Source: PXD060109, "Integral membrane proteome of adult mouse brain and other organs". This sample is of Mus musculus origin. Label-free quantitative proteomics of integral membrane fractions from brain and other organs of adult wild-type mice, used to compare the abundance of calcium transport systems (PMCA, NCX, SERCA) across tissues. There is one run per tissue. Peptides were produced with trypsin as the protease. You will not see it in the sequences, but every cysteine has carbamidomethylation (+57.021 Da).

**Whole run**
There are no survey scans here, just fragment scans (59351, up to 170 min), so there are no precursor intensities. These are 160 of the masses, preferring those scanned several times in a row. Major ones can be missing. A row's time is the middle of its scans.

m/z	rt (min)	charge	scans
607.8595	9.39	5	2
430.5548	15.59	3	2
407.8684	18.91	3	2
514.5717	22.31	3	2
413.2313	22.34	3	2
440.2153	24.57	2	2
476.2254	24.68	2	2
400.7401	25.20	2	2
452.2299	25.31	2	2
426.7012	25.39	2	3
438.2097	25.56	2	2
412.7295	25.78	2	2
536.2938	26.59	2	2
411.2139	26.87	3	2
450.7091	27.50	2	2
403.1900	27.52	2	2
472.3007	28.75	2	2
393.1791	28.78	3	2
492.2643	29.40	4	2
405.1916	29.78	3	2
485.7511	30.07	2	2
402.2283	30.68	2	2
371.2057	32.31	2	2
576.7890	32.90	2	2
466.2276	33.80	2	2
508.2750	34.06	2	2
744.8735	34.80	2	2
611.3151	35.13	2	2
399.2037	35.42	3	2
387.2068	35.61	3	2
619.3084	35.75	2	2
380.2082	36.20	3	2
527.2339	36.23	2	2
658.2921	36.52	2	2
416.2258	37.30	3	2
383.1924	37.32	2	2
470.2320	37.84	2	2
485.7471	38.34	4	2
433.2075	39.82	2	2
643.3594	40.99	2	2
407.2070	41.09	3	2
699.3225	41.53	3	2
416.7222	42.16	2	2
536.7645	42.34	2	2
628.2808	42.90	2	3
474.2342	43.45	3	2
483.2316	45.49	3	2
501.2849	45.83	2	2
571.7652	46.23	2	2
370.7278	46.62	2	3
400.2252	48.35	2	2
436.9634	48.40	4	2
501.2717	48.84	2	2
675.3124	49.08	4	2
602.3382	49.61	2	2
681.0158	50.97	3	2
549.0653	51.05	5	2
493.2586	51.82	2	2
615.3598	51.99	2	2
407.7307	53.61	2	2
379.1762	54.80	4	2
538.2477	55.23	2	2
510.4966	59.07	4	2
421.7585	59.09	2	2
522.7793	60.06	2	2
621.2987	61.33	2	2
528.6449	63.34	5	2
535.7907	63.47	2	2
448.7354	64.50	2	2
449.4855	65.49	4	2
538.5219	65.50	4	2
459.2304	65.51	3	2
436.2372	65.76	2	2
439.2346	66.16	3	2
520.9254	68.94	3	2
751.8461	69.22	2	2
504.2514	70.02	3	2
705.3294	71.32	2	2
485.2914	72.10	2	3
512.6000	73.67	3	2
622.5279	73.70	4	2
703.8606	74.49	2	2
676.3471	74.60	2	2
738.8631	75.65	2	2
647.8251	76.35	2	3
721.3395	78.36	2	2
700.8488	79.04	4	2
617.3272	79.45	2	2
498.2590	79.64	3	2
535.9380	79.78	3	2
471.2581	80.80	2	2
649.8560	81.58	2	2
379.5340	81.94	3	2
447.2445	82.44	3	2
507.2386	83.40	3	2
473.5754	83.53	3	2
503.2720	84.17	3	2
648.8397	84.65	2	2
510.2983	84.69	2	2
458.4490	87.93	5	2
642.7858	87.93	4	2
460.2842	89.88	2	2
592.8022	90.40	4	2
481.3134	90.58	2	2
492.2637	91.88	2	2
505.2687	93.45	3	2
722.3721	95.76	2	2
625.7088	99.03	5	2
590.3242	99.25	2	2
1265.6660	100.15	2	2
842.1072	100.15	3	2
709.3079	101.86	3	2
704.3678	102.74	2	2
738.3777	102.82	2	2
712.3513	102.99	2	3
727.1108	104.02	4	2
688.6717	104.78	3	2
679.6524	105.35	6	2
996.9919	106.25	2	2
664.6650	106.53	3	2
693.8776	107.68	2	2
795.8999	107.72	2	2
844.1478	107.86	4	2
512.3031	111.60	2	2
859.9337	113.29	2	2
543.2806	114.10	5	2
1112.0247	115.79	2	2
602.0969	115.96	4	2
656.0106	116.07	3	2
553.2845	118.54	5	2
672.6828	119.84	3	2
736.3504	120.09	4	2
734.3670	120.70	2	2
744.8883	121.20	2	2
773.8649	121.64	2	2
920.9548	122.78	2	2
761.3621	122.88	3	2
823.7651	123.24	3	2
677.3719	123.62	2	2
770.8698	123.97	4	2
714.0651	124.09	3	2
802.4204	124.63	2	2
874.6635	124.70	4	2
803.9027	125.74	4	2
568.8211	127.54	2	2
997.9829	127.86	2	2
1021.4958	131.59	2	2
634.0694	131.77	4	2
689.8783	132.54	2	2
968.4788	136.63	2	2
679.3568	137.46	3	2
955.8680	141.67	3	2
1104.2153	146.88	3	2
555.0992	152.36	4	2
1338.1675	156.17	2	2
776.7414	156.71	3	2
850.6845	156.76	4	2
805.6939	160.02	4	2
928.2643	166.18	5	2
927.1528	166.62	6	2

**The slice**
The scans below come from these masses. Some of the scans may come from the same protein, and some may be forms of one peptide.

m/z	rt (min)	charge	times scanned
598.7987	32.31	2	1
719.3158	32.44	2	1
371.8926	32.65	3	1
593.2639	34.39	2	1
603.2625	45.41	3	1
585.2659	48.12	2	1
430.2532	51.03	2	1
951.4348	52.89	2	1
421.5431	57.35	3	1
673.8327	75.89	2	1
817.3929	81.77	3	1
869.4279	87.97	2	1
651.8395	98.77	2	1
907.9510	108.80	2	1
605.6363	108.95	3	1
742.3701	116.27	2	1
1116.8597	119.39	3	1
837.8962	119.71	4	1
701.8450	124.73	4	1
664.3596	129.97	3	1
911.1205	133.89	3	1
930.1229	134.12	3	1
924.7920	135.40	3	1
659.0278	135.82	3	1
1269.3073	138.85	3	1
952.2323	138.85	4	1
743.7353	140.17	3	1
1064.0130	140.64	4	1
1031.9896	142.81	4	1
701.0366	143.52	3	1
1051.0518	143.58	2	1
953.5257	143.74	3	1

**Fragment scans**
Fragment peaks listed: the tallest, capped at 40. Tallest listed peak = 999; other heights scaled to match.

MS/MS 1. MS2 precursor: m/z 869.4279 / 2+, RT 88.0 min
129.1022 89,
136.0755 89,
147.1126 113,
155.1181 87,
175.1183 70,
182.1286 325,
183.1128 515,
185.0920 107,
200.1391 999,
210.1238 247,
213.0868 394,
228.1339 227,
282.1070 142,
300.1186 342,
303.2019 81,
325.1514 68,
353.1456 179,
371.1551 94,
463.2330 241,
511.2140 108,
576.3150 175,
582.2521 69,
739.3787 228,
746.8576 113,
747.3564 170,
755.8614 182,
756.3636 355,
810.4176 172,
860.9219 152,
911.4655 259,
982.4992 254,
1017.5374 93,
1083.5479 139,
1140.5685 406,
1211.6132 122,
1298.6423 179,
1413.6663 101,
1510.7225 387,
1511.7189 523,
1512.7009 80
Sequence: QVPDSAGTATAYLCGVK
Estimated probability: 0.99
Next best: n/a
From: Alkaline phosphatase (Alpi, F8VPQ6)
Fragment matches: y1-H2O+ at 129.1022, immonium Y at 136.0755, y1+ at 147.1126, int. PD-CO at 185.0920, a2+ at 200.1391, b2-H2O+ at 210.1238, int. PD at 213.0868, b2+ at 228.1339, int. PDS-H2O at 282.1070, int. PDS at 300.1186, y3+ at 303.2019, int. PDSA at 371.1551, y4+ at 463.2330, y5+ at 576.3150, y6+ at 739.3787, y15-H2O++ at 746.8576, y15-NH3++ at 747.3564, y15++ at 755.8614, y7+ at 810.4176, y8+ at 911.4655, y9+ at 982.4992, y10+ at 1083.5479, y11+ at 1140.5685, y12+ at 1211.6132, y13+ at 1298.6423, y14+ at 1413.6663, y15+ at 1510.7225, y15+ isotope at 1511.7189

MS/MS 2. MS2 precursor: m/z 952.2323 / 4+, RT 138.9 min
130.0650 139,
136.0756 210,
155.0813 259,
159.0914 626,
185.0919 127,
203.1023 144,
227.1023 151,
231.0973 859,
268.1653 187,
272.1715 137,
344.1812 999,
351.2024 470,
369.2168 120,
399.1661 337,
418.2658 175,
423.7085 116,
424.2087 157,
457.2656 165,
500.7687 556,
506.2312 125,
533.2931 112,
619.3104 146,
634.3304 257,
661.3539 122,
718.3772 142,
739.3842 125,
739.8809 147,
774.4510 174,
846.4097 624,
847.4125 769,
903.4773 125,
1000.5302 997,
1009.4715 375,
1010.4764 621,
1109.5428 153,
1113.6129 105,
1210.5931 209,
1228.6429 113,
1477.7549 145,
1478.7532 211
Sequence: TELLPSYSALVLIEEHPEGTDPWDLPELQDTGIK
Estimated probability: 0.90
Next best: n/a
From: Sodium-dependent phosphate transport protein 2B (Slc34a2, Q9DBP0)
Fragment matches: immonium Y at 136.0756, immonium W at 159.0914, int. PS at 185.0919, a2+ at 203.1023, int. PE at 227.1023, b2+ at 231.0973, b3+ at 344.1812, int. DPW at 399.1661, y4+ at 418.2658, b4+ at 457.2656, y9++ at 500.7687, y5+ at 533.2931, int. PSYSAL at 619.3104, y6+ at 661.3539, y8+ at 903.4773, y9+ at 1000.5302, y10+ at 1113.6129, y11+ at 1228.6429

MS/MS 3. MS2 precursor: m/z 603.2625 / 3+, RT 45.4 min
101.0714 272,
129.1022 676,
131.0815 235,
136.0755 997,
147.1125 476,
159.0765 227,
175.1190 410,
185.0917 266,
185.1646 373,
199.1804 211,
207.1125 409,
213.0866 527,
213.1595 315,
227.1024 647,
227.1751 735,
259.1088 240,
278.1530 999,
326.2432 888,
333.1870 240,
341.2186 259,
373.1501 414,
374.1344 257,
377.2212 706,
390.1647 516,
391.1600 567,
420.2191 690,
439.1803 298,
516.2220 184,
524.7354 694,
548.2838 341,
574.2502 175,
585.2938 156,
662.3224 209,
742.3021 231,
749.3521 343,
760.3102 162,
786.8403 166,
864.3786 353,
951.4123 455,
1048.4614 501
Sequence: GTPDPEYPSDSNQSGTR
Estimated probability: 0.99
Next best: n/a
From: Alkaline phosphatase (Alpi, F8VPQ6)
Fragment matches: immonium Q at 101.0714, a2+ at 131.0815, immonium Y at 136.0755, b2+ at 159.0765, y1+ at 175.1190, y3+ at 333.1870, int. PEY at 390.1647, y4+ at 420.2191, int. PDPE at 439.1803, y10-NH3++ at 516.2220, y10++ at 524.7354, y5+ at 548.2838, int. PEYPS at 574.2502, y6+ at 662.3224, b7-H2O+ at 742.3021, y7+ at 749.3521, b7+ at 760.3102, y8+ at 864.3786, y9+ at 951.4123, y10+ at 1048.4614

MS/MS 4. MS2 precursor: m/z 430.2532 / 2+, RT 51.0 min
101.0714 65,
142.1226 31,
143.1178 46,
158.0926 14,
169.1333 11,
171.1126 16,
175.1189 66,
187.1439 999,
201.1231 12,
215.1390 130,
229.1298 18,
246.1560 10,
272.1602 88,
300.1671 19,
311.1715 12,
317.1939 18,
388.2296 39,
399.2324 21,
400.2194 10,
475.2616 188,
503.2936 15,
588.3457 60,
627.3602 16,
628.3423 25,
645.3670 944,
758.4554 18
Sequence: TIGLSAAAR
Estimated probability: 0.99
Next best: n/a
From: Alkaline phosphatase (Alpi, F8VPQ6)
Fragment matches: int. IG-CO at 143.1178, y1-NH3+ at 158.0926, int. IG at 171.1126, y1+ at 175.1189, a2+ at 187.1439, int. LS at 201.1231, b2+ at 215.1390, y2-NH3+ at 229.1298, y2+ at 246.1560, b3+ at 272.1602, y3-NH3+ at 300.1671, y3+ at 317.1939, y4+ at 388.2296, y5+ at 475.2616, y6+ at 588.3457, y7-H2O+ at 627.3602, y7-NH3+ at 628.3423, y7+ at 645.3670, y8+ at 758.4554

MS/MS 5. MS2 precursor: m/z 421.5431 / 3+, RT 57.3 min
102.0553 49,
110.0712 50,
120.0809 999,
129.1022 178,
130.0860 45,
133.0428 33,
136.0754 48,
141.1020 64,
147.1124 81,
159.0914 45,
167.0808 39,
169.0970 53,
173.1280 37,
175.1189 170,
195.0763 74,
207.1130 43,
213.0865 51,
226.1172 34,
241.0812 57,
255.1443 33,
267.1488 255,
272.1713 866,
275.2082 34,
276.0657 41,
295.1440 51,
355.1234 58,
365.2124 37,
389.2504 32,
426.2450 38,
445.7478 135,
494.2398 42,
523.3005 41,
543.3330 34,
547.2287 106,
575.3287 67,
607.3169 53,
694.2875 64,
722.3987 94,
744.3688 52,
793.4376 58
Sequence: EENPAFWNKK
Estimated probability: 0.99
Next best: n/a
From: Alkaline phosphatase (Alpi, F8VPQ6)
Fragment matches: a1+ at 102.0553, immonium F at 120.0809, y1-H2O+ at 129.1022, y1-NH3+ at 130.0860, int. PA-CO at 141.1020, y1+ at 147.1124, immonium W at 159.0914, int. PA at 169.0970, b2-H2O+ at 241.0812, y2+ at 275.2082, b3-H2O+ at 355.1234, y3+ at 389.2504, y7++ at 445.7478, y4+ at 575.3287, y5+ at 722.3987, y6+ at 793.4376

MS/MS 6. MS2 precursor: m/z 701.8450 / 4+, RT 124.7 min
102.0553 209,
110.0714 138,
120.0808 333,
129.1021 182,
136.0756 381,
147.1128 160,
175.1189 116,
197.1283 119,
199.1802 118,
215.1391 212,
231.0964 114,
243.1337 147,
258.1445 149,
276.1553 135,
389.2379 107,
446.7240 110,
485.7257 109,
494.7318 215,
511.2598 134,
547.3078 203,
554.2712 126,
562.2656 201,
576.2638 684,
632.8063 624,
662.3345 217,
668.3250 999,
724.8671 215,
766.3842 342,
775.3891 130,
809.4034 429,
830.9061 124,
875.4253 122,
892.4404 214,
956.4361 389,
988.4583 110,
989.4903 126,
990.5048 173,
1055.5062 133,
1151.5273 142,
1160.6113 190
Sequence: IDQGHHAGTAYLALTEAVM(+15.99)FDSAIEK
Estimated probability: 0.99
Next best: n/a
From: Alkaline phosphatase (Alpi, F8VPQ6)
Fragment matches: immonium E at 102.0553, immonium H at 110.0714, immonium F at 120.0808, y1-H2O+ at 129.1021, immonium Y at 136.0756, y1+ at 147.1128, int. LT-H2O at 197.1283, int. LT at 215.1391, int. TE at 231.0964, int. IE at 243.1337, y2-H2O+ at 258.1445, y2+ at 276.1553, y3+ at 389.2379, b10-H2O++ at 485.7257, b10++ at 494.7318, y5+ at 547.3078, b11++ at 576.2638, b12++ at 632.8063, y6+ at 662.3345, b13++ at 668.3250, b14++ at 724.8671, b15-H2O++ at 766.3842, b15++ at 775.3891, y7+ at 809.4034, b16-H2O++ at 830.9061, b17++ at 875.4253, y8-CH4SO+ at 892.4404, y8+ at 956.4361, b10+ at 988.4583, y9+ at 1055.5062, b11+ at 1151.5273

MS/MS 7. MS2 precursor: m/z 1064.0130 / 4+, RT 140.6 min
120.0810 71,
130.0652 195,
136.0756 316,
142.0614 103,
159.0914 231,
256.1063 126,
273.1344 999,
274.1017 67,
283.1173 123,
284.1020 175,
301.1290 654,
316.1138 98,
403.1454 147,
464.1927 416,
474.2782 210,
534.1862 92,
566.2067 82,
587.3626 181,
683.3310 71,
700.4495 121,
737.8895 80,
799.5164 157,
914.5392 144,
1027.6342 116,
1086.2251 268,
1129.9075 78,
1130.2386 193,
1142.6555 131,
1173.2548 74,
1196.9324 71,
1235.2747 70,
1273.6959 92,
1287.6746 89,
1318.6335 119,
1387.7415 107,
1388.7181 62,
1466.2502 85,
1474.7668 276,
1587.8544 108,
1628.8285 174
Sequence: NWYSDAEMPASALQDGCKDIATQLISNMDIDVILGGGRK
Estimated probability: 0.90
Next best: n/a
From: Alkaline phosphatase (Alpi, F8VPQ6)
Fragment matches: immonium Y at 136.0756, immonium W at 159.0914, a2+ at 273.1344, int. SDA at 274.1017, b2-H2O+ at 283.1173, b2-NH3+ at 284.1020, b2+ at 301.1290, int. DAE at 316.1138, int. SDAE at 403.1454, b3+ at 464.1927, y5+ at 474.2782, y6+ at 587.3626, y7+ at 700.4495, y14++ at 737.8895, y8+ at 799.5164, y9+ at 914.5392, y10+ at 1027.6342, y31+++ at 1086.2251, y32+++ at 1129.9075, y32+++ isotope at 1130.2386, y11+ at 1142.6555, y12+ at 1273.6959, y24++ at 1287.6746, y13+ at 1387.7415, y14+ at 1474.7668, y15+ at 1587.8544, y31++ at 1628.8285

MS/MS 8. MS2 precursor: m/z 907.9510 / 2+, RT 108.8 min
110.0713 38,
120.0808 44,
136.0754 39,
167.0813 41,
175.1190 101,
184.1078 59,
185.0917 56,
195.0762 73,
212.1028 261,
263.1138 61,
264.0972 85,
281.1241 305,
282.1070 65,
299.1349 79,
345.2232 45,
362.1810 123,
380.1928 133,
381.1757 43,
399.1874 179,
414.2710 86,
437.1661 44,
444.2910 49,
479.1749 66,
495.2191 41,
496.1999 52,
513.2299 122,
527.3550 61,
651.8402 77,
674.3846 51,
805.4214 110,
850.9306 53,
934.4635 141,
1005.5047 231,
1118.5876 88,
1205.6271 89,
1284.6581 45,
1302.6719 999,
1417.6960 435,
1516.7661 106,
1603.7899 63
Sequence: NPSVDPSLAEMTEVAVR
Estimated probability: 0.99
Next best: n/a
From: Alkaline phosphatase (Alpi, F8VPQ6)
Fragment matches: int. PS-H2O at 167.0813, y1+ at 175.1190, a2+ at 184.1078, int. PS at 185.0917, b2-NH3+ at 195.0762, b2+ at 212.1028, b3-H2O+ at 281.1241, b3-NH3+ at 282.1070, b3+ at 299.1349, y3+ at 345.2232, b4-H2O+ at 380.1928, b4-NH3+ at 381.1757, int. PSVD at 399.1874, y4+ at 444.2910, b5-H2O+ at 495.2191, b5-NH3+ at 496.1999, b5+ at 513.2299, y12++ at 651.8402, y6+ at 674.3846, y7+ at 805.4214, y16++ at 850.9306, y8+ at 934.4635, y9+ at 1005.5047, y10+ at 1118.5876, y11+ at 1205.6271, y12-H2O+ at 1284.6581, y12+ at 1302.6719, y13+ at 1417.6960, y14+ at 1516.7661, y15+ at 1603.7899

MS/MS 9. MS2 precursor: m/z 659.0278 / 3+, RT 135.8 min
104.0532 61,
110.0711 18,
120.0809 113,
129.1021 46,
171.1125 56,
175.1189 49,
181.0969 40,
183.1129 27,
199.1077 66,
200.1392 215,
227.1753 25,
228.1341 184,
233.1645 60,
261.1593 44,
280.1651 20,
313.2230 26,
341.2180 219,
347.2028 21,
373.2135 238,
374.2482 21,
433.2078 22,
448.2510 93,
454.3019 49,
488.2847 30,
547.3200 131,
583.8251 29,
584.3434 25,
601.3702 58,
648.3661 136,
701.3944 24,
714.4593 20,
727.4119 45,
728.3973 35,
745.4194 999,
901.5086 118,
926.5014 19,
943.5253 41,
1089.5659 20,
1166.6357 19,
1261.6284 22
Sequence: NLIIFLGDGMGVPTVTATR
Estimated probability: 0.99
Next best: n/a
From: Alkaline phosphatase (Alpi, F8VPQ6)
Fragment matches: immonium M at 104.0532, immonium F at 120.0809, int. LG at 171.1125, y1+ at 175.1189, int. PT-H2O at 181.0969, int. PT at 199.1077, a2+ at 200.1392, int. LI at 227.1753, b2+ at 228.1341, int. IF-CO at 233.1645, int. IF at 261.1593, a3+ at 313.2230, b3+ at 341.2180, y3+ at 347.2028, y7++ at 373.2135, int. FLGD at 433.2078, y4+ at 448.2510, b4+ at 454.3019, y5+ at 547.3200, b5-NH3+ at 584.3434, b5+ at 601.3702, y6+ at 648.3661, b6+ at 714.4593, y7-H2O+ at 727.4119, y7-NH3+ at 728.3973, y7+ at 745.4194, y9+ at 901.5086, b9-NH3+ at 926.5014, b9+ at 943.5253, y11+ at 1089.5659, y13+ at 1261.6284

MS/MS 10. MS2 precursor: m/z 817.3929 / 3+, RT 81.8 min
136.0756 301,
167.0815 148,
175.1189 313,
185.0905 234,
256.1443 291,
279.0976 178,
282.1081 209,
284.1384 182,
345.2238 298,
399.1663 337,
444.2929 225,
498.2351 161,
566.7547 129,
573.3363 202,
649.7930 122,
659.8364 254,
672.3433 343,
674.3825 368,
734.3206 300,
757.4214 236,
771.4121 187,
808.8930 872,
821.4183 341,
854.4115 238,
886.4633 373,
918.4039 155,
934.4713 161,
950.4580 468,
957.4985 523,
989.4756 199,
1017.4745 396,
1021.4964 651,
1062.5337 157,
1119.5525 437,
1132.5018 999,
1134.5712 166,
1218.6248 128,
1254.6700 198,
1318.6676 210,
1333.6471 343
Relative to scan 8, the neutral mass is about 635.27 Da heavier. Shared peaks include that scan's y1+, y3+, y4+ and y6+.
Sequence: YDANRNPSVDPSLAEM(+15.99)TEVAVR
Estimated probability: 0.99
Next best: n/a
From: Alkaline phosphatase (Alpi, F8VPQ6)
Fragment matches: immonium Y at 136.0756, int. PS-H2O at 167.0815, y1+ at 175.1189, int. PS at 185.0905, b2+ at 279.0976, y3+ at 345.2238, y4+ at 444.2929, b10++ at 566.7547, y5+ at 573.3363, b12-H2O++ at 649.7930, y12++ at 659.8364, y6+ at 674.3825, b6+ at 734.3206, y7-CH4SO+ at 757.4214, y7+ at 821.4183, y8-CH4SO+ at 886.4633, b8+ at 918.4039, y8+ at 950.4580, y9-CH4SO+ at 957.4985, a9+ at 989.4756, b9+ at 1017.4745, y9+ at 1021.4964, b10+ at 1132.5018, y12-CH4SO+ at 1254.6700, y12+ at 1318.6676

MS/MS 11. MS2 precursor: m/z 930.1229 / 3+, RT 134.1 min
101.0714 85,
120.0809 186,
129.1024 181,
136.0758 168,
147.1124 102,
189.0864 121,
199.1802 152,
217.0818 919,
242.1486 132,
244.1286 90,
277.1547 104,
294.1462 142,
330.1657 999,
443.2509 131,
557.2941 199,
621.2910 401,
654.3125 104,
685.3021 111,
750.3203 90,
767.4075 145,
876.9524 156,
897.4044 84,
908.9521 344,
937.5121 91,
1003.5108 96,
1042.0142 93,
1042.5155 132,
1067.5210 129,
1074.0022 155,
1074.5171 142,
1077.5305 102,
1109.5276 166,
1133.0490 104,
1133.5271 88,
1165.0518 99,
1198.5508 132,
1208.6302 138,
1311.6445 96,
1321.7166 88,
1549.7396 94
Sequence: SELIQASQDPAVTHLMGLFEPTEM(+15.99)K
Estimated probability: 0.99
Next best: n/a
From: Alkaline phosphatase (Alpi, F8VPQ6)
Fragment matches: immonium Q at 101.0714, immonium F at 120.0809, y1-H2O+ at 129.1024, y1+ at 147.1124, a2+ at 189.0864, b2+ at 217.0818, int. IQ at 242.1486, y2+ at 294.1462, b3+ at 330.1657, b4+ at 443.2509, y5-CH4SO+ at 557.2941, y5+ at 621.2910, y16-CH4SO++ at 876.9524, y7+ at 897.4044, y16++ at 908.9521, y9-CH4SO+ at 1003.5108, y19-CH4SO++ at 1042.0142, y19-CH4SO++ isotope at 1042.5155, y9+ at 1067.5210, y19++ at 1074.0022, y20-CH4SO++ at 1077.5305, y20++ at 1109.5276, b21++ at 1133.0490, y21-NH3++ at 1165.0518, y10+ at 1198.5508, y11+ at 1311.6445, y13+ at 1549.7396

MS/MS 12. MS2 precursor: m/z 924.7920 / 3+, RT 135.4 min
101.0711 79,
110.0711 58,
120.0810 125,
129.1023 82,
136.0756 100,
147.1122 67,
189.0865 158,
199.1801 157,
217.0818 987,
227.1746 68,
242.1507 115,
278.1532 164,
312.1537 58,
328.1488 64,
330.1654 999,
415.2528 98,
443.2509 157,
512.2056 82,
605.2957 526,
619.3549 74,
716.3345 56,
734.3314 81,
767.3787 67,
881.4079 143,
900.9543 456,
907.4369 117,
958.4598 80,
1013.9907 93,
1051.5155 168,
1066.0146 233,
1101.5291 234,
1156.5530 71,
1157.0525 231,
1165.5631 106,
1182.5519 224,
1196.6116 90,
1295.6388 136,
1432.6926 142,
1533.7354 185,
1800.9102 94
Relative to scan 11, this peptide measures about 15.99 Da lighter. Shared peaks include that scan's b2+, b3+, b4+ and y1+. Shifted by that mass: that scan's y2+ to 278.1532, y5+ to 605.2957, y7+ to 881.4079, y9+ to 1051.5155, y10+ to 1182.5519.
Sequence: SELIQASQDPAVTHLMGLFEPTEMK
Estimated probability: 0.99
Next best: n/a
From: Alkaline phosphatase (Alpi, F8VPQ6)
Fragment matches: immonium Q at 101.0711, immonium H at 110.0711, immonium F at 120.0810, y1-H2O+ at 129.1023, y1+ at 147.1122, a2+ at 189.0865, int. LI-CO at 199.1801, b2+ at 217.0818, int. LI at 227.1746, int. IQ at 242.1507, y2+ at 278.1532, b3-H2O+ at 312.1537, int. EPT at 328.1488, b3+ at 330.1654, a4+ at 415.2528, b4+ at 443.2509, y5+ at 605.2957, int. PAVTHL at 619.3549, y6-H2O+ at 716.3345, y6+ at 734.3314, y13++ at 767.3787, y7+ at 881.4079, y16++ at 900.9543, y17++ at 958.4598, y18-NH3++ at 1013.9907, y9+ at 1051.5155, y19++ at 1066.0146, y20++ at 1101.5291, y21-H2O++ at 1156.5530, y21-NH3++ at 1157.0525, y21++ at 1165.5631, y10+ at 1182.5519, y11+ at 1295.6388, y12+ at 1432.6926, y13+ at 1533.7354, y16+ at 1800.9102

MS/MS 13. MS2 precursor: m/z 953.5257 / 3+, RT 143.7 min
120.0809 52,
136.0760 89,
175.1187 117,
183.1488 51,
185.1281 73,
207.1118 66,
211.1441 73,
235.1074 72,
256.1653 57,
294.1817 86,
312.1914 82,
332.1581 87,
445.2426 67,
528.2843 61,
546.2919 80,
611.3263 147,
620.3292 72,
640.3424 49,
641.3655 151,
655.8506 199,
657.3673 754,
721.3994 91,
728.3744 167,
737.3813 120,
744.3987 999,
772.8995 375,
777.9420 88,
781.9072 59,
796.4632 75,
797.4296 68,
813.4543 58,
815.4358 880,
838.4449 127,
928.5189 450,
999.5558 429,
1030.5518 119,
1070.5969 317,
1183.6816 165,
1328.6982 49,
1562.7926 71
Sequence: AYPLTLGSNIGTTTTAILAALASPGNTLR
Estimated probability: 0.99
Next best: n/a
From: Sodium-dependent phosphate transport protein 2B (Slc34a2, Q9DBP0)
Fragment matches: immonium Y at 136.0760, y1+ at 175.1187, int. PL-CO at 183.1488, int. AI at 185.1281, a2+ at 207.1118, int. PL at 211.1441, b2+ at 235.1074, int. LAA at 256.1653, int. PLT-H2O at 294.1817, int. PLT at 312.1914, b3+ at 332.1581, b4+ at 445.2426, b5-H2O+ at 528.2843, b5+ at 546.2919, y6-NH3+ at 640.3424, b6-H2O+ at 641.3655, y6+ at 657.3673, y7+ at 744.3987, y8-H2O+ at 797.4296, y8+ at 815.4358, y9+ at 928.5189, y10+ at 999.5558, b10+ at 1030.5518, y11+ at 1070.5969, y12+ at 1183.6816, b16+ at 1562.7926

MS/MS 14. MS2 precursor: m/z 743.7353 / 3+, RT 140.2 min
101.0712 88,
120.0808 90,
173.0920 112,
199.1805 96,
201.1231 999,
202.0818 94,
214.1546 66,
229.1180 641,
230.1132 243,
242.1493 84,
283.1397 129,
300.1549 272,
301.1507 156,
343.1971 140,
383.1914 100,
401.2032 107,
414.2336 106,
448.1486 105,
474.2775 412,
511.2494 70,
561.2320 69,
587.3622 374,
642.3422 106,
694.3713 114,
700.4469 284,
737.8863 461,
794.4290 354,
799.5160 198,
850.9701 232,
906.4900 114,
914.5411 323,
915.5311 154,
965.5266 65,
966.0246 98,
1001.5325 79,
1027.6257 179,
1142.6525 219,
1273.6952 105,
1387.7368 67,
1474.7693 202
Compared with scan 7, this peptide measures about 2023.84 Da lighter. The peaks in common include that scan's y8+, y9+, y10+, y11+, y12+, y13+, y14+ and y14++.
Sequence: DIATQLISNMDIDVILGGGRK
Estimated probability: 0.99
Next best: n/a
From: Alkaline phosphatase (Alpi, F8VPQ6)
Fragment matches: immonium Q at 101.0712, int. AT at 173.0920, a2+ at 201.1231, int. SN at 202.0818, int. QL-CO at 214.1546, b2+ at 229.1180, int. TQ at 230.1132, int. QL at 242.1493, int. ATQ-H2O at 283.1397, b3+ at 300.1549, int. ATQ at 301.1507, int. TQL at 343.1971, b4-H2O+ at 383.1914, b4+ at 401.2032, int. IATQ at 414.2336, int. SNMD at 448.1486, y5+ at 474.2775, b5-H2O+ at 511.2494, y6+ at 587.3622, b6+ at 642.3422, y13++ at 694.3713, y7+ at 700.4469, y14++ at 737.8863, y15++ at 794.4290, y8+ at 799.5160, y16++ at 850.9701, y17-NH3++ at 906.4900, y9+ at 914.5411, y18++ at 965.5266, y18++ isotope at 966.0246, y10+ at 1027.6257, y11+ at 1142.6525, y12+ at 1273.6952, y13+ at 1387.7368, y14+ at 1474.7693

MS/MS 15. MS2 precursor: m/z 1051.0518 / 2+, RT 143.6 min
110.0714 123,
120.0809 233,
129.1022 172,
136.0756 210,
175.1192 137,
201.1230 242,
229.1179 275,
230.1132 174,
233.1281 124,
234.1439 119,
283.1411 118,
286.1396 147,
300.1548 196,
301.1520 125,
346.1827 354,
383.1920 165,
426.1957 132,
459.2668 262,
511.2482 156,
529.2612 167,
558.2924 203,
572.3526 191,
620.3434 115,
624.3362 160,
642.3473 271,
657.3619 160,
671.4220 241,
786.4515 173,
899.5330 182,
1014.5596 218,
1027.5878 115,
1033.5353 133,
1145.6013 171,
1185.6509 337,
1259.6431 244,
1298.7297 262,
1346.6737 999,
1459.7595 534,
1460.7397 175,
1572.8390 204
Relative to scan 14, the neutral mass is about 128.10 Da lighter. Shared peaks include scan 14's b2+, b3+ and b6+. Shifted by that mass: scan 14's y5+ to 346.1827 (y4+ here), y6+ to 459.2668 (y5+ here), y7+ to 572.3526 (y6+ here), y8+ to 671.4220 (y7+ here), y9+ to 786.4515 (y8+ here).
Sequence: DIATQLISNMDIDVILGGGR
Estimated probability: 0.99
Next best: n/a
From: Alkaline phosphatase (Alpi, F8VPQ6)
Fragment matches: y1+ at 175.1192, a2+ at 201.1230, b2+ at 229.1179, int. TQ at 230.1132, int. ATQ-H2O at 283.1411, b3+ at 300.1548, int. ATQ at 301.1520, y4+ at 346.1827, b4-H2O+ at 383.1920, y5+ at 459.2668, b5-H2O+ at 511.2482, b5+ at 529.2612, y6+ at 572.3526, b6-H2O+ at 624.3362, b6+ at 642.3473, y7+ at 671.4220, y8+ at 786.4515, y9+ at 899.5330, y10+ at 1014.5596, y11+ at 1145.6013, y12+ at 1259.6431, y13+ at 1346.6737, y14+ at 1459.7595, y15+ at 1572.8390

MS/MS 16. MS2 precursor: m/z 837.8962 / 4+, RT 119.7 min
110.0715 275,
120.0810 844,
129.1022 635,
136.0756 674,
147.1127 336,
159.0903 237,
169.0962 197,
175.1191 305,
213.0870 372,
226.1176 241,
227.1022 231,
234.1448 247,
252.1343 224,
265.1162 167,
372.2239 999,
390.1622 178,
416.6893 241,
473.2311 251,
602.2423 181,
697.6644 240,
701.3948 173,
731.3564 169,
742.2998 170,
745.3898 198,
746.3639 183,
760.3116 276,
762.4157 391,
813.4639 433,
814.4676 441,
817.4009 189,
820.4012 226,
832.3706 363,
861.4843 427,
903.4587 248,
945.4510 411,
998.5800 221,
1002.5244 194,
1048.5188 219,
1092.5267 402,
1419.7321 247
Sequence: GTPDPEYPSDSNQSGTRLDDQNLVQTWLSK
Estimated probability: 0.60
Next best: n/a
From: Alkaline phosphatase (Alpi, F8VPQ6), if the peptide is right
Fragment matches: y1-H2O+ at 129.1022, immonium Y at 136.0756, y1+ at 147.1127, immonium W at 159.0903, y2+ at 234.1448, int. PDPEY at 602.2423, b7-H2O+ at 742.2998, y6-NH3+ at 745.3898, b7+ at 760.3116, y6+ at 762.4157, y7+ at 861.4843
Probable second peptide in the scan: GHHTDVANIFPATFVTAEMVPQK/3 at m/z 837.42, with y3+ at 372.2239, b8+ at 832.3706, y8+ at 903.4587, b9+ at 945.4510, y9+ at 1002.5244, b10+ at 1092.5267

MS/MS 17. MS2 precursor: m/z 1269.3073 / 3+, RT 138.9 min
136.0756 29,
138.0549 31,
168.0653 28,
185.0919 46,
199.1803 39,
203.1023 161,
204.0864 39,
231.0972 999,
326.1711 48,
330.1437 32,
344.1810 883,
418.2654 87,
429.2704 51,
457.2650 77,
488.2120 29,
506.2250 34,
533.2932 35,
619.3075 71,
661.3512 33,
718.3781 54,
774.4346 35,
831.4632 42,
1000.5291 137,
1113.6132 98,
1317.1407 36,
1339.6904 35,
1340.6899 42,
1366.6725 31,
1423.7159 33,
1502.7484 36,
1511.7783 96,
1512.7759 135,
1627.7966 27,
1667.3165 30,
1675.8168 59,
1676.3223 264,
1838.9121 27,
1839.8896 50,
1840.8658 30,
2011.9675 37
The same neutral mass as scan 2, in a different charge state and at about the same time. Shared peaks include scan 2's b2+, b3+, b4+, y4+, y5+, y6+, y9+ and y10+.
Sequence: TELLPSYSALVLIEEHPEGTDPWDLPELQDTGIK
Estimated probability: 0.90
Next best: n/a
From: Sodium-dependent phosphate transport protein 2B (Slc34a2, Q9DBP0)
Fragment matches: immonium Y at 136.0756, int. PS at 185.0919, a2+ at 203.1023, b2+ at 231.0972, b3-H2O+ at 326.1711, b3+ at 344.1810, y4+ at 418.2654, a4+ at 429.2704, b4+ at 457.2650, int. PSYSA at 506.2250, y5+ at 533.2932, int. PSYSAL at 619.3075, y6+ at 661.3512, y7+ at 774.4346, y9+ at 1000.5291, y10+ at 1113.6132, y13+ at 1511.7783, y13+ isotope at 1512.7759

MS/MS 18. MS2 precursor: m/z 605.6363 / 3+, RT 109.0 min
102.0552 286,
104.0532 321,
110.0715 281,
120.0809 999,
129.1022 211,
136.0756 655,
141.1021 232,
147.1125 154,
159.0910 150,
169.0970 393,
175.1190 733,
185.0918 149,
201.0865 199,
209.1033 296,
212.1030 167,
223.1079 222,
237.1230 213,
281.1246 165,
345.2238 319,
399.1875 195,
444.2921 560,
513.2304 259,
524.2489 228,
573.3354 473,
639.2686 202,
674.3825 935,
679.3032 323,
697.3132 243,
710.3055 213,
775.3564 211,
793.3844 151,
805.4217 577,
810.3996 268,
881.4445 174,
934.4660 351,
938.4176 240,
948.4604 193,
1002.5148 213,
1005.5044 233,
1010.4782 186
The same neutral mass as scan 8, at another charge and at about the same time. The peaks in common include that scan's b5+, y1+, y3+, y4+, y6+, y7+, y8+ and y9+.
Sequence: NPSVDPSLAEMTEVAVR
Estimated probability: 0.98
Next best: n/a
From: Alkaline phosphatase (Alpi, F8VPQ6)
Fragment matches: immonium E at 102.0552, immonium M at 104.0532, y1+ at 175.1190, int. PS at 185.0918, int. AE at 201.0865, b2+ at 212.1030, b3-H2O+ at 281.1246, y3+ at 345.2238, int. PSVD at 399.1875, y4+ at 444.2921, b5+ at 513.2304, y5+ at 573.3354, y6+ at 674.3825, b7-H2O+ at 679.3032, b7+ at 697.3132, y7+ at 805.4217, b8+ at 810.3996, b9+ at 881.4445, y8+ at 934.4660, y9+ at 1005.5044, b10+ at 1010.4782

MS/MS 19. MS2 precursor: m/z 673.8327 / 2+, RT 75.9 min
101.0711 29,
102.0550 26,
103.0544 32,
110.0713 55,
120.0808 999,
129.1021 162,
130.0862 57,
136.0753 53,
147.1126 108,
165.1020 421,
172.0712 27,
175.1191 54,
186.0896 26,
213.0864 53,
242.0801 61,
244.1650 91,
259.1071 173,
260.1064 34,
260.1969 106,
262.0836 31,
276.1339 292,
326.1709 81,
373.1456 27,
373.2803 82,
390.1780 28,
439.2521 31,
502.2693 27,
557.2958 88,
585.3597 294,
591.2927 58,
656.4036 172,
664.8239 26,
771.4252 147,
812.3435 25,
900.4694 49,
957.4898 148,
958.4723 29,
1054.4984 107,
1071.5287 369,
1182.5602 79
Sequence: FQNGEDAPDILK
Estimated probability: 0.99
Next best: n/a
From: Sodium-dependent phosphate transport protein 2B (Slc34a2, Q9DBP0)
Fragment matches: immonium Q at 101.0711, immonium E at 102.0550, immonium F at 120.0808, y1-H2O+ at 129.1021, y1-NH3+ at 130.0862, y1+ at 147.1126, int. NG at 172.0712, int. PD at 213.0864, b2-NH3+ at 259.1071, y2+ at 260.1969, b2+ at 276.1339, int. PDI at 326.1709, b3-NH3+ at 373.1456, y3+ at 373.2803, b3+ at 390.1780, int. PDIL at 439.2521, y5+ at 585.3597, y11-H2O++ at 591.2927, y6+ at 656.4036, precursor-H2O++ at 664.8239, y7+ at 771.4252, y8+ at 900.4694, y9+ at 957.4898, y10-NH3+ at 1054.4984, y10+ at 1071.5287

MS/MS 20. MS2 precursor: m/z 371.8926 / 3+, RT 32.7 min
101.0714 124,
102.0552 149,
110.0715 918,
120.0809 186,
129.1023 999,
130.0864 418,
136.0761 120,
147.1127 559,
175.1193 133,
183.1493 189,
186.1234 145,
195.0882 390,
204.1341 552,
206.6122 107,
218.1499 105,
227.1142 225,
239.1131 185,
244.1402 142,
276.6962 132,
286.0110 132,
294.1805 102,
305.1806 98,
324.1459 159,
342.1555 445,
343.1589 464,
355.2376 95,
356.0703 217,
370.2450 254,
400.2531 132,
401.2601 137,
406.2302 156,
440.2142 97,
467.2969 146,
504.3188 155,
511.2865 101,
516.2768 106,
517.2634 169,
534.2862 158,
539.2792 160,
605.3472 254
Sequence: KLQPIQTSAK
Estimated probability: 0.99
Next best: n/a
From: Alkaline phosphatase (Alpi, F8VPQ6)
Fragment matches: immonium Q at 101.0714, y1-H2O+ at 129.1023, y1-NH3+ at 130.0864, y1+ at 147.1127, y2+ at 218.1499, y3+ at 305.1806, b3+ at 370.2450, y4+ at 406.2302, b4+ at 467.2969, y5-H2O+ at 516.2768, y5-NH3+ at 517.2634, y5+ at 534.2862

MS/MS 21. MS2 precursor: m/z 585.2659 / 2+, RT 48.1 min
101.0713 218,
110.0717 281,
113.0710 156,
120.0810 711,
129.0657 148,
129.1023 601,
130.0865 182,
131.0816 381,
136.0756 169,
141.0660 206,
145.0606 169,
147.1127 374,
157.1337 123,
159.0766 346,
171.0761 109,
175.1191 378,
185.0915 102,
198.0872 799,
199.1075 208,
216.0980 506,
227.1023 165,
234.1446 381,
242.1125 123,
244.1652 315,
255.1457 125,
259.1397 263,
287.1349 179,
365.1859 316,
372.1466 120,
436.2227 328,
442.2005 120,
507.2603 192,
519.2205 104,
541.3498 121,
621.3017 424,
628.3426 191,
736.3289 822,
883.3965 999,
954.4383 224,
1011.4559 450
Sequence: ASGAFDNAAMSK
Estimated probability: 0.99
Next best: n/a
From: Sodium-dependent phosphate transport protein 2B (Slc34a2, Q9DBP0)
Fragment matches: int. GA-CO at 101.0713, immonium F at 120.0810, int. GA at 129.0657, y1-H2O+ at 129.1023, y1-NH3+ at 130.0865, a2+ at 131.0816, b2-H2O+ at 141.0660, int. SG at 145.0606, y1+ at 147.1127, b2+ at 159.0766, b3-H2O+ at 198.0872, b3+ at 216.0980, y2+ at 234.1446, a4+ at 259.1397, b4+ at 287.1349, y3+ at 365.1859, y4+ at 436.2227, y8++ at 442.2005, y5+ at 507.2603, y6+ at 621.3017, y7+ at 736.3289, y8+ at 883.3965, y9+ at 954.4383, y10+ at 1011.4559

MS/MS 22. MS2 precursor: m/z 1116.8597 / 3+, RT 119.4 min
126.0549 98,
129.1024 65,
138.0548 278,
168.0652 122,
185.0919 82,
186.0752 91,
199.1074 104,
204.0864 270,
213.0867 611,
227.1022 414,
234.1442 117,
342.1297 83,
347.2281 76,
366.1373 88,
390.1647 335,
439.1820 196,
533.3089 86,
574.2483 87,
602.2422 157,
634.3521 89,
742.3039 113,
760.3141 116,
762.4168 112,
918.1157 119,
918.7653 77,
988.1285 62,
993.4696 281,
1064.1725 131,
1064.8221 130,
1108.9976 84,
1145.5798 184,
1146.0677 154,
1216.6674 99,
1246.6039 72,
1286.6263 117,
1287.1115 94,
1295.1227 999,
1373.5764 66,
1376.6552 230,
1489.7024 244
Sequence: GTPDPEYPSDSNQSGTRLDDQNLVQTWLSK
Estimated probability: 0.90
Next best: n/a
From: Alkaline phosphatase (Alpi, F8VPQ6)
Fragment matches: y1-H2O+ at 129.1024, y2+ at 234.1442, int. DPE at 342.1297, y3+ at 347.2281, int. PEY at 390.1647, int. PDPE at 439.1820, y4+ at 533.3089, int. PEYPS at 574.2483, int. PDPEY at 602.2422, y5+ at 634.3521, b7-H2O+ at 742.3039, b7+ at 760.3141, y6+ at 762.4168, y28+++ at 1064.1725, y20++ at 1145.5798, y10+ at 1216.6674, y22++ at 1246.6039, y23-NH3++ at 1286.6263, y23++ at 1295.1227, y24++ at 1376.6552, y26++ at 1489.7024

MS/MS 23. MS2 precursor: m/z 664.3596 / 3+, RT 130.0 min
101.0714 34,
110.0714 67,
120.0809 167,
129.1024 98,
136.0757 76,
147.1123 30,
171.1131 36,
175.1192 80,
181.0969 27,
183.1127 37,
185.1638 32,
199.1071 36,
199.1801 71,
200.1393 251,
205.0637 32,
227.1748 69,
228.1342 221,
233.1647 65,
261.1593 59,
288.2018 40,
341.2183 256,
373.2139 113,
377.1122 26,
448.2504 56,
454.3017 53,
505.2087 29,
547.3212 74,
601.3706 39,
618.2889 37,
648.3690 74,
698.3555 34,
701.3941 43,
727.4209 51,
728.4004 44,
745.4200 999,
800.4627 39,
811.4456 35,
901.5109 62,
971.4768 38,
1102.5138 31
Against scan 9, the neutral mass is about 16.00 Da heavier. Recurring here: scan 9's b5+, y1+, y4+, y5+, y6+, y7+, y7++ and y9+.
Sequence: NLIIFLGDGM(+15.99)GVPTVTATR
Estimated probability: 0.99
Next best: n/a
From: Alkaline phosphatase (Alpi, F8VPQ6)
Fragment matches: immonium F at 120.0809, int. LG at 171.1131, y1+ at 175.1192, int. PT-H2O at 181.0969, int. PT at 199.1071, int. LI-CO at 199.1801, a2+ at 200.1393, int. GM(+15.99) at 205.0637, int. LI at 227.1748, b2+ at 228.1342, int. IF-CO at 233.1647, int. IF at 261.1593, b3+ at 341.2183, y7++ at 373.2139, int. GDGM(+15.99) at 377.1122, y4+ at 448.2504, b4+ at 454.3017, y5+ at 547.3212, b5+ at 601.3706, y6+ at 648.3690, y7-NH3+ at 728.4004, y7+ at 745.4200, y9+ at 901.5109

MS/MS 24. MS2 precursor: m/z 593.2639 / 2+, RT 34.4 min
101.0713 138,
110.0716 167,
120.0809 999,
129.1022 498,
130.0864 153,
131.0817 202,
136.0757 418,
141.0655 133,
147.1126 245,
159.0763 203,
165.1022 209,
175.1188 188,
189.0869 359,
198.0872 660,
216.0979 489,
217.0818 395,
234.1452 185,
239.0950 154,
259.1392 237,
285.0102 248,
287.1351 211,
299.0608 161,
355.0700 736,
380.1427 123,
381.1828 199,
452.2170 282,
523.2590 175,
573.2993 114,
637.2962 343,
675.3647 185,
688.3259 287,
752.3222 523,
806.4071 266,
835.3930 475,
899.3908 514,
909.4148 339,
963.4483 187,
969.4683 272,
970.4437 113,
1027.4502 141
Against scan 21, this peptide measures about 16.00 Da heavier. Shared peaks include scan 21's b2+, b3+, b4+, y1+ and y2+. Shifted by that mass: that scan's y3+ to 381.1828, y4+ to 452.2170, y5+ to 523.2590, y6+ to 637.2962, y7+ to 752.3222.
Sequence: ASGAFDNAAM(+15.99)SK
Estimated probability: 0.99
Next best: n/a
From: Sodium-dependent phosphate transport protein 2B (Slc34a2, Q9DBP0)
Fragment matches: immonium F at 120.0809, y1-H2O+ at 129.1022, y1-NH3+ at 130.0864, a2+ at 131.0817, b2-H2O+ at 141.0655, y1+ at 147.1126, b2+ at 159.0763, b3-H2O+ at 198.0872, b3+ at 216.0979, y2+ at 234.1452, a4+ at 259.1392, b4+ at 287.1351, y3+ at 381.1828, y4+ at 452.2170, y5+ at 523.2590, y6-CH4SO+ at 573.2993, y6+ at 637.2962, y7-CH4SO+ at 688.3259, y7+ at 752.3222, y8-CH4SO+ at 835.3930, y8+ at 899.3908, y10-CH4SO+ at 963.4483, y10+ at 1027.4502

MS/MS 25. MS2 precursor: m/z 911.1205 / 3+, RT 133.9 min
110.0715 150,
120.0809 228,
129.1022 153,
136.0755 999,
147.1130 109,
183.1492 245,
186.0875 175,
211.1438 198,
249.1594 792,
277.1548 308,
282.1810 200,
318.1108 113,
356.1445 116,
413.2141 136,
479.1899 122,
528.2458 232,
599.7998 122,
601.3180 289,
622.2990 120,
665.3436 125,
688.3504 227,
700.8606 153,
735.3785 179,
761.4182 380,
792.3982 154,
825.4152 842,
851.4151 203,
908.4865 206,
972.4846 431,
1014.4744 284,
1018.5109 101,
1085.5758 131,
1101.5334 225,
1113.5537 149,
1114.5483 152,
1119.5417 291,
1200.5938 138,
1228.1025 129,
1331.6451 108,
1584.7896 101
Sequence: GQLEGHLGPETPLAMDLFPYM(+15.99)ALSK
Estimated probability: 0.99
Next best: n/a
From: Alkaline phosphatase (Alpi, F8VPQ6)
Fragment matches: immonium H at 110.0715, immonium F at 120.0809, y1-H2O+ at 129.1022, immonium Y at 136.0755, y1+ at 147.1130, int. PL-CO at 183.1492, b2+ at 186.0875, int. PL at 211.1438, int. PLA at 282.1810, int. AMD at 318.1108, y7++ at 413.2141, int. PLAMD at 528.2458, b12-H2O++ at 599.7998, b6+ at 622.2990, b13++ at 665.3436, b14++ at 700.8606, b7+ at 735.3785, y7-CH4SO+ at 761.4182, b8+ at 792.3982, y7+ at 825.4152, y8-CH4SO+ at 908.4865, y8+ at 972.4846, b10+ at 1018.5109, y9+ at 1085.5758, b11-H2O+ at 1101.5334, b11+ at 1119.5417, y10+ at 1200.5938, y11+ at 1331.6451

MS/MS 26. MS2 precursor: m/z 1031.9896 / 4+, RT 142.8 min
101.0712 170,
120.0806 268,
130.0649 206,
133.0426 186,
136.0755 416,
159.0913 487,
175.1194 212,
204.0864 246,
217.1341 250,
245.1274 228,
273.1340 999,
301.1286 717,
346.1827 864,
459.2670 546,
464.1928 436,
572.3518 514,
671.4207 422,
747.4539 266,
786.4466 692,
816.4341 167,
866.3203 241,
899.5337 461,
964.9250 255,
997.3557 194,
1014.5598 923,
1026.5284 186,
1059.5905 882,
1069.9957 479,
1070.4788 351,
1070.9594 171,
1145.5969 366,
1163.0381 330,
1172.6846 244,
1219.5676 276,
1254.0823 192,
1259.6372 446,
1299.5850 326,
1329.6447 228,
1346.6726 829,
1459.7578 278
Compared with scan 7, the neutral mass is about 128.09 Da lighter. Recurring here: scan 7's b2+ and b3+. Moved by the same mass: scan 7's y5+ to 346.1827 (y4+ here), y6+ to 459.2670 (y5+ here), y7+ to 572.3518 (y6+ here), y8+ to 671.4207 (y7+ here), y9+ to 786.4466 (y8+ here).
Sequence: NWYSDAEMPASALQDGCKDIATQLISNMDIDVILGGGR
Estimated probability: 0.90
Next best: n/a
From: Alkaline phosphatase (Alpi, F8VPQ6)
Fragment matches: immonium Q at 101.0712, immonium C(cam) at 133.0426, immonium Y at 136.0755, immonium W at 159.0913, y1+ at 175.1194, a2+ at 273.1340, b2+ at 301.1286, y4+ at 346.1827, y5+ at 459.2670, b3+ at 464.1928, y6+ at 572.3518, y7+ at 671.4207, y8+ at 786.4466, y9+ at 899.5337, y10+ at 1014.5598, y11+ at 1145.5969, y12+ at 1259.6372, y13-NH3+ at 1329.6447, y13+ at 1346.6726, y14+ at 1459.7578

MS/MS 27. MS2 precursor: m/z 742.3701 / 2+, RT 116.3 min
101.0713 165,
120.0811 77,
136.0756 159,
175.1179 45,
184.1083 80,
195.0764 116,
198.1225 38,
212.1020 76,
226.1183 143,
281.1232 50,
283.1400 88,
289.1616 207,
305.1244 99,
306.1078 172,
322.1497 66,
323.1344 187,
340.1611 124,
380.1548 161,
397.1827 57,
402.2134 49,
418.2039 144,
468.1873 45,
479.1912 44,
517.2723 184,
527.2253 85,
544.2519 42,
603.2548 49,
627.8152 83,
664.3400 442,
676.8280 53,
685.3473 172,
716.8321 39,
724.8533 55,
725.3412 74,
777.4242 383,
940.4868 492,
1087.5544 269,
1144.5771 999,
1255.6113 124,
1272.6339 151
Sequence: NPQGFYLFVEGGR
Estimated probability: 0.99
Next best: n/a
From: Alkaline phosphatase (Alpi, F8VPQ6)
Fragment matches: immonium Q at 101.0713, immonium F at 120.0811, immonium Y at 136.0756, y1+ at 175.1179, a2+ at 184.1083, b2-NH3+ at 195.0764, int. PQ-CO at 198.1225, b2+ at 212.1020, int. PQ at 226.1183, int. PQG at 283.1400, y3+ at 289.1616, b3-H2O+ at 322.1497, b3-NH3+ at 323.1344, b3+ at 340.1611, b4-NH3+ at 380.1548, b4+ at 397.1827, y4+ at 418.2039, y5+ at 517.2723, b5-NH3+ at 527.2253, b5+ at 544.2519, y11-H2O++ at 627.8152, y6+ at 664.3400, y12-NH3++ at 676.8280, y12++ at 685.3473, y7+ at 777.4242, y8+ at 940.4868, y9+ at 1087.5544, y10+ at 1144.5771, y11-NH3+ at 1255.6113, y11+ at 1272.6339

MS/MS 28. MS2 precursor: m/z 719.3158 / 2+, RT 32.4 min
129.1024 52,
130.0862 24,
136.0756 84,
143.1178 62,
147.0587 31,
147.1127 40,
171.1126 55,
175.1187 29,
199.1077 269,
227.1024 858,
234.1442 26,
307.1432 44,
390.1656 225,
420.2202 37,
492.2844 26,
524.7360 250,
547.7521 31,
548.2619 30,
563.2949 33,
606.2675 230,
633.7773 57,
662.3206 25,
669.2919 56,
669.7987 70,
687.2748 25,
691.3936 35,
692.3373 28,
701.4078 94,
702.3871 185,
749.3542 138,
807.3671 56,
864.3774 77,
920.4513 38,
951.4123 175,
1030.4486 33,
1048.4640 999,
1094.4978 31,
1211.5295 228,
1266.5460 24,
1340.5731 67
Against scan 3, this peptide measures about 370.15 Da lighter. The peaks in common include that scan's y1+, y4+, y6+, y7+, y8+, y9+, y10+ and y10++. Moved by the same mass: scan 3's b7+ to 390.1656 (b3+ here).
Sequence: PEYPSDSNQSGTR
Estimated probability: 0.99
Next best: n/a
From: Alkaline phosphatase (Alpi, F8VPQ6)
Fragment matches: immonium Y at 136.0756, y1+ at 175.1187, a2+ at 199.1077, b2+ at 227.1024, b3+ at 390.1656, y4+ at 420.2202, y10++ at 524.7360, y11++ at 606.2675, y6+ at 662.3206, y7+ at 749.3542, y8+ at 864.3774, y9+ at 951.4123, y10-H2O+ at 1030.4486, y10+ at 1048.4640, y11+ at 1211.5295, y12+ at 1340.5731

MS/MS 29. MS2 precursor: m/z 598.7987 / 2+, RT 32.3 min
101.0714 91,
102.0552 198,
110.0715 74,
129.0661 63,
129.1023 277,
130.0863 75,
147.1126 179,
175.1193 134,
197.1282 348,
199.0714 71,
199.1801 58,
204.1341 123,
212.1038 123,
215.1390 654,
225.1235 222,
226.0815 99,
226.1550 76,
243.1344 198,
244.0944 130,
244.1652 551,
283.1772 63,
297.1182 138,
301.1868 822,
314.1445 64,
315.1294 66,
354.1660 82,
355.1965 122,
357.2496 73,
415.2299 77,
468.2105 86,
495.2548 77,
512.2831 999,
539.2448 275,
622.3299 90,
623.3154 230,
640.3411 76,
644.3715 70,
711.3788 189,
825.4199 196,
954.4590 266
Sequence: ELENAQPNPGK
Estimated probability: 0.99
Next best: n/a
From: Sodium-dependent phosphate transport protein 2B (Slc34a2, Q9DBP0)
Fragment matches: immonium Q at 101.0714, a1+ at 102.0552, y1-H2O+ at 129.1023, y1-NH3+ at 130.0863, y1+ at 147.1126, y2+ at 204.1341, int. PN at 212.1038, a2+ at 215.1390, b2-H2O+ at 225.1235, int. EN-H2O at 226.0815, b2+ at 243.1344, int. EN at 244.0944, y3-H2O+ at 283.1772, int. ENA-H2O at 297.1182, y3+ at 301.1868, int. NAQ at 314.1445, int. ENA at 315.1294, b3-H2O+ at 354.1660, y4+ at 415.2299, b4-H2O+ at 468.2105, y5-NH3+ at 495.2548, y5+ at 512.2831, b5-H2O+ at 539.2448, y6-NH3+ at 623.3154, y6+ at 640.3411, y7+ at 711.3788, y8+ at 825.4199, y9+ at 954.4590

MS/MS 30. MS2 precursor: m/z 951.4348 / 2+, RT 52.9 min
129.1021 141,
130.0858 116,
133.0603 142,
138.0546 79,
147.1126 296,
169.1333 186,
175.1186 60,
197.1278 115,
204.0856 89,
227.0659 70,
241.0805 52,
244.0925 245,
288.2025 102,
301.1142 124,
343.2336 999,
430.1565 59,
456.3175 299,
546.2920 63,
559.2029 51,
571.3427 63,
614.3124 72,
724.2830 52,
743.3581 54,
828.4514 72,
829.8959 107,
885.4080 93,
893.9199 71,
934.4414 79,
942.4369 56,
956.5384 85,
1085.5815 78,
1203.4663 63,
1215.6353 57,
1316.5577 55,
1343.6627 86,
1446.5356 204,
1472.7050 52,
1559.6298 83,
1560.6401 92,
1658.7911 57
Sequence: DQGEEEEEKEQDIPVK
Estimated probability: 0.99
Next best: n/a
From: Sodium-dependent phosphate transport protein 2B (Slc34a2, Q9DBP0)
Fragment matches: y1-H2O+ at 129.1021, y1-NH3+ at 130.0858, y1+ at 147.1126, int. PV-CO at 169.1333, int. PV at 197.1278, b2-NH3+ at 227.0659, b2+ at 244.0925, b3+ at 301.1142, y3+ at 343.2336, b4+ at 430.1565, y4+ at 456.3175, b5+ at 559.2029, y5+ at 571.3427, y7+ at 828.4514, y14++ at 829.8959, y15-NH3++ at 885.4080, y15++ at 893.9199, precursor-H2O++ at 942.4369, y8+ at 956.5384, y9+ at 1085.5815, b10+ at 1203.4663, y11+ at 1343.6627, b12+ at 1446.5356, y12+ at 1472.7050, b13+ at 1559.6298, b13+ isotope at 1560.6401, y14+ at 1658.7911

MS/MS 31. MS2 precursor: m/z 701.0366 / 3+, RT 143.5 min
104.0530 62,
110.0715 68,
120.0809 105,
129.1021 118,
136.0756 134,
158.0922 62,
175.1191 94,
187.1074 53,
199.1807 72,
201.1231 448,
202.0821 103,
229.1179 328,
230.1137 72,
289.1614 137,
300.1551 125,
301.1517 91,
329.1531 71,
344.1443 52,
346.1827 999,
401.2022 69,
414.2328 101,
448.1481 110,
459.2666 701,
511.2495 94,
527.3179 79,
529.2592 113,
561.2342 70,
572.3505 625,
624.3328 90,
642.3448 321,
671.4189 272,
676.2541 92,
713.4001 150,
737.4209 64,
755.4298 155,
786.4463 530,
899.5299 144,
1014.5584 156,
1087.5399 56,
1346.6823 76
The same neutral mass as scan 15, in a different charge state and at about the same time. Recurring here: that scan's y4+, y5+, y6+, y7+, y8+, y9+, y10+ and y13+.
Sequence: DIATQLISNMDIDVILGGGR
Estimated probability: 0.99
Next best: n/a
From: Alkaline phosphatase (Alpi, F8VPQ6)
Fragment matches: immonium M at 104.0530, y1-NH3+ at 158.0922, y1+ at 175.1191, a2+ at 201.1231, int. SN at 202.0821, b2+ at 229.1179, int. TQ at 230.1137, y3+ at 289.1614, b3+ at 300.1551, int. ATQ at 301.1517, y4-NH3+ at 329.1531, int. DID at 344.1443, y4+ at 346.1827, b4+ at 401.2022, int. IATQ at 414.2328, int. SNMD at 448.1481, y5+ at 459.2666, b5-H2O+ at 511.2495, b5+ at 529.2592, y6+ at 572.3505, b6-H2O+ at 624.3328, b6+ at 642.3448, y7+ at 671.4189, b7-H2O+ at 737.4209, b7+ at 755.4298, y8+ at 786.4463, y9+ at 899.5299, y10+ at 1014.5584, b10+ at 1087.5399, y13+ at 1346.6823

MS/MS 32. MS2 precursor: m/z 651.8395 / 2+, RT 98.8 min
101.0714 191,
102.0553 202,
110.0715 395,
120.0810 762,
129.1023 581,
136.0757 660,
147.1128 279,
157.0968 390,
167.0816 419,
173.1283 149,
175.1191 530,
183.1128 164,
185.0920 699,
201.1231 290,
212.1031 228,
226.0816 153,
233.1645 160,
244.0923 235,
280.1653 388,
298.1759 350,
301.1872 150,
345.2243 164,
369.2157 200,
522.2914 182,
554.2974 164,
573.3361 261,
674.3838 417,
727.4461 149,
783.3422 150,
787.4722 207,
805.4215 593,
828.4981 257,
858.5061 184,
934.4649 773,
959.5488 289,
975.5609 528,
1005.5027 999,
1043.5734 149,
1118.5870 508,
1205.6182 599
Relative to scan 18, the neutral mass is about 512.22 Da lighter. Recurring here: that scan's y1+, y3+, y5+, y6+, y7+, y8+ and y9+. Moved by the same mass: that scan's b7+ to 185.0920 (b2+ here), b8+ to 298.1759 (b3+ here), b9+ to 369.2157 (b4+ here).
Sequence: PSLAEMTEVAVR
Estimated probability: 0.99
Next best: n/a
From: Alkaline phosphatase (Alpi, F8VPQ6)
Fragment matches: immonium E at 102.0553, a2+ at 157.0968, b2-H2O+ at 167.0816, int. SL-CO at 173.1283, y1+ at 175.1191, int. SL-H2O at 183.1128, b2+ at 185.0920, int. SL at 201.1231, b3-H2O+ at 280.1653, b3+ at 298.1759, y3+ at 345.2243, b4+ at 369.2157, y5+ at 573.3361, y6+ at 674.3838, y7+ at 805.4215, y8+ at 934.4649, y9+ at 1005.5027, y10+ at 1118.5870, y11+ at 1205.6182

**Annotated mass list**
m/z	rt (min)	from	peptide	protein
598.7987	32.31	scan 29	ELENAQPNPGK	Slc34a2
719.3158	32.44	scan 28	PEYPSDSNQSGTR	Alpi
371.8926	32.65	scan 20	KLQPIQTSAK	Alpi
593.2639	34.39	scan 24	ASGAFDNAAM(+15.99)SK	Slc34a2
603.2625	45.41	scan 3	GTPDPEYPSDSNQSGTR	Alpi
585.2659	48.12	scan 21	ASGAFDNAAMSK	Slc34a2
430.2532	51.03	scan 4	TIGLSAAAR	Alpi
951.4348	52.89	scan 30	DQGEEEEEKEQDIPVK	Slc34a2
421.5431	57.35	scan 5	EENPAFWNKK	Alpi
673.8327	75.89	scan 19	FQNGEDAPDILK	Slc34a2
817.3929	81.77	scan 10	YDANRNPSVDPSLAEM(+15.99)TEVAVR	Alpi
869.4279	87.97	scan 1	QVPDSAGTATAYLCGVK	Alpi
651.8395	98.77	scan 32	PSLAEMTEVAVR	Alpi
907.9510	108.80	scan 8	NPSVDPSLAEMTEVAVR	Alpi
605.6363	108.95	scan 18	NPSVDPSLAEMTEVAVR	Alpi
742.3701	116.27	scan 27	NPQGFYLFVEGGR	Alpi
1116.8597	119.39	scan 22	GTPDPEYPSDSNQSGTRLDDQNLVQTWLSK	Alpi
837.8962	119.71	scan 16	GTPDPEYPSDSNQSGTRLDDQNLVQTWLSK (uncertain)	Alpi, if the peptide is right
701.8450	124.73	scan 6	IDQGHHAGTAYLALTEAVM(+15.99)FDSAIEK	Alpi
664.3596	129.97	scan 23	NLIIFLGDGM(+15.99)GVPTVTATR	Alpi
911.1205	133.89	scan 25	GQLEGHLGPETPLAMDLFPYM(+15.99)ALSK	Alpi
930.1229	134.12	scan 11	SELIQASQDPAVTHLMGLFEPTEM(+15.99)K	Alpi
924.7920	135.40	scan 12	SELIQASQDPAVTHLMGLFEPTEMK	Alpi
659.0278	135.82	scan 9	NLIIFLGDGMGVPTVTATR	Alpi
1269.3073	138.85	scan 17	TELLPSYSALVLIEEHPEGTDPWDLPELQDTGIK	Slc34a2
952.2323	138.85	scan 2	TELLPSYSALVLIEEHPEGTDPWDLPELQDTGIK	Slc34a2
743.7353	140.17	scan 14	DIATQLISNMDIDVILGGGRK	Alpi
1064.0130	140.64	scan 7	NWYSDAEMPASALQDGCKDIATQLISNMDIDVILGGGRK	Alpi
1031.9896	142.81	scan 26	NWYSDAEMPASALQDGCKDIATQLISNMDIDVILGGGR	Alpi
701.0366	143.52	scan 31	DIATQLISNMDIDVILGGGR	Alpi
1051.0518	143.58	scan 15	DIATQLISNMDIDVILGGGR	Alpi
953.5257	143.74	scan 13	AYPLTLGSNIGTTTTAILAALASPGNTLR	Slc34a2

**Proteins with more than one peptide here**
- Scans 1, 3, 4, 5, 6, 7, 8, 9, 10, 11, 12, 14, 15, 18, 20, 22, 23, 25, 26, 27, 28, 31 and 32: 19 peptides of Alkaline phosphatase (Alpi, F8VPQ6). These scans cover residues 26-35, 45-73, 77-101, 108-124, 129-137, 187-225, 231-260, 271-317 and 322-360 of its 554 residues. Scan 16 may belong here too.
- Scans 2, 13, 17, 19, 21, 24, 29 and 30: 6 peptides of Sodium-dependent phosphate transport protein 2B (Slc34a2, Q9DBP0). These scans cover residues 6-16, 48-81, 254-265, 454-482 and 646-673 of its 697 residues.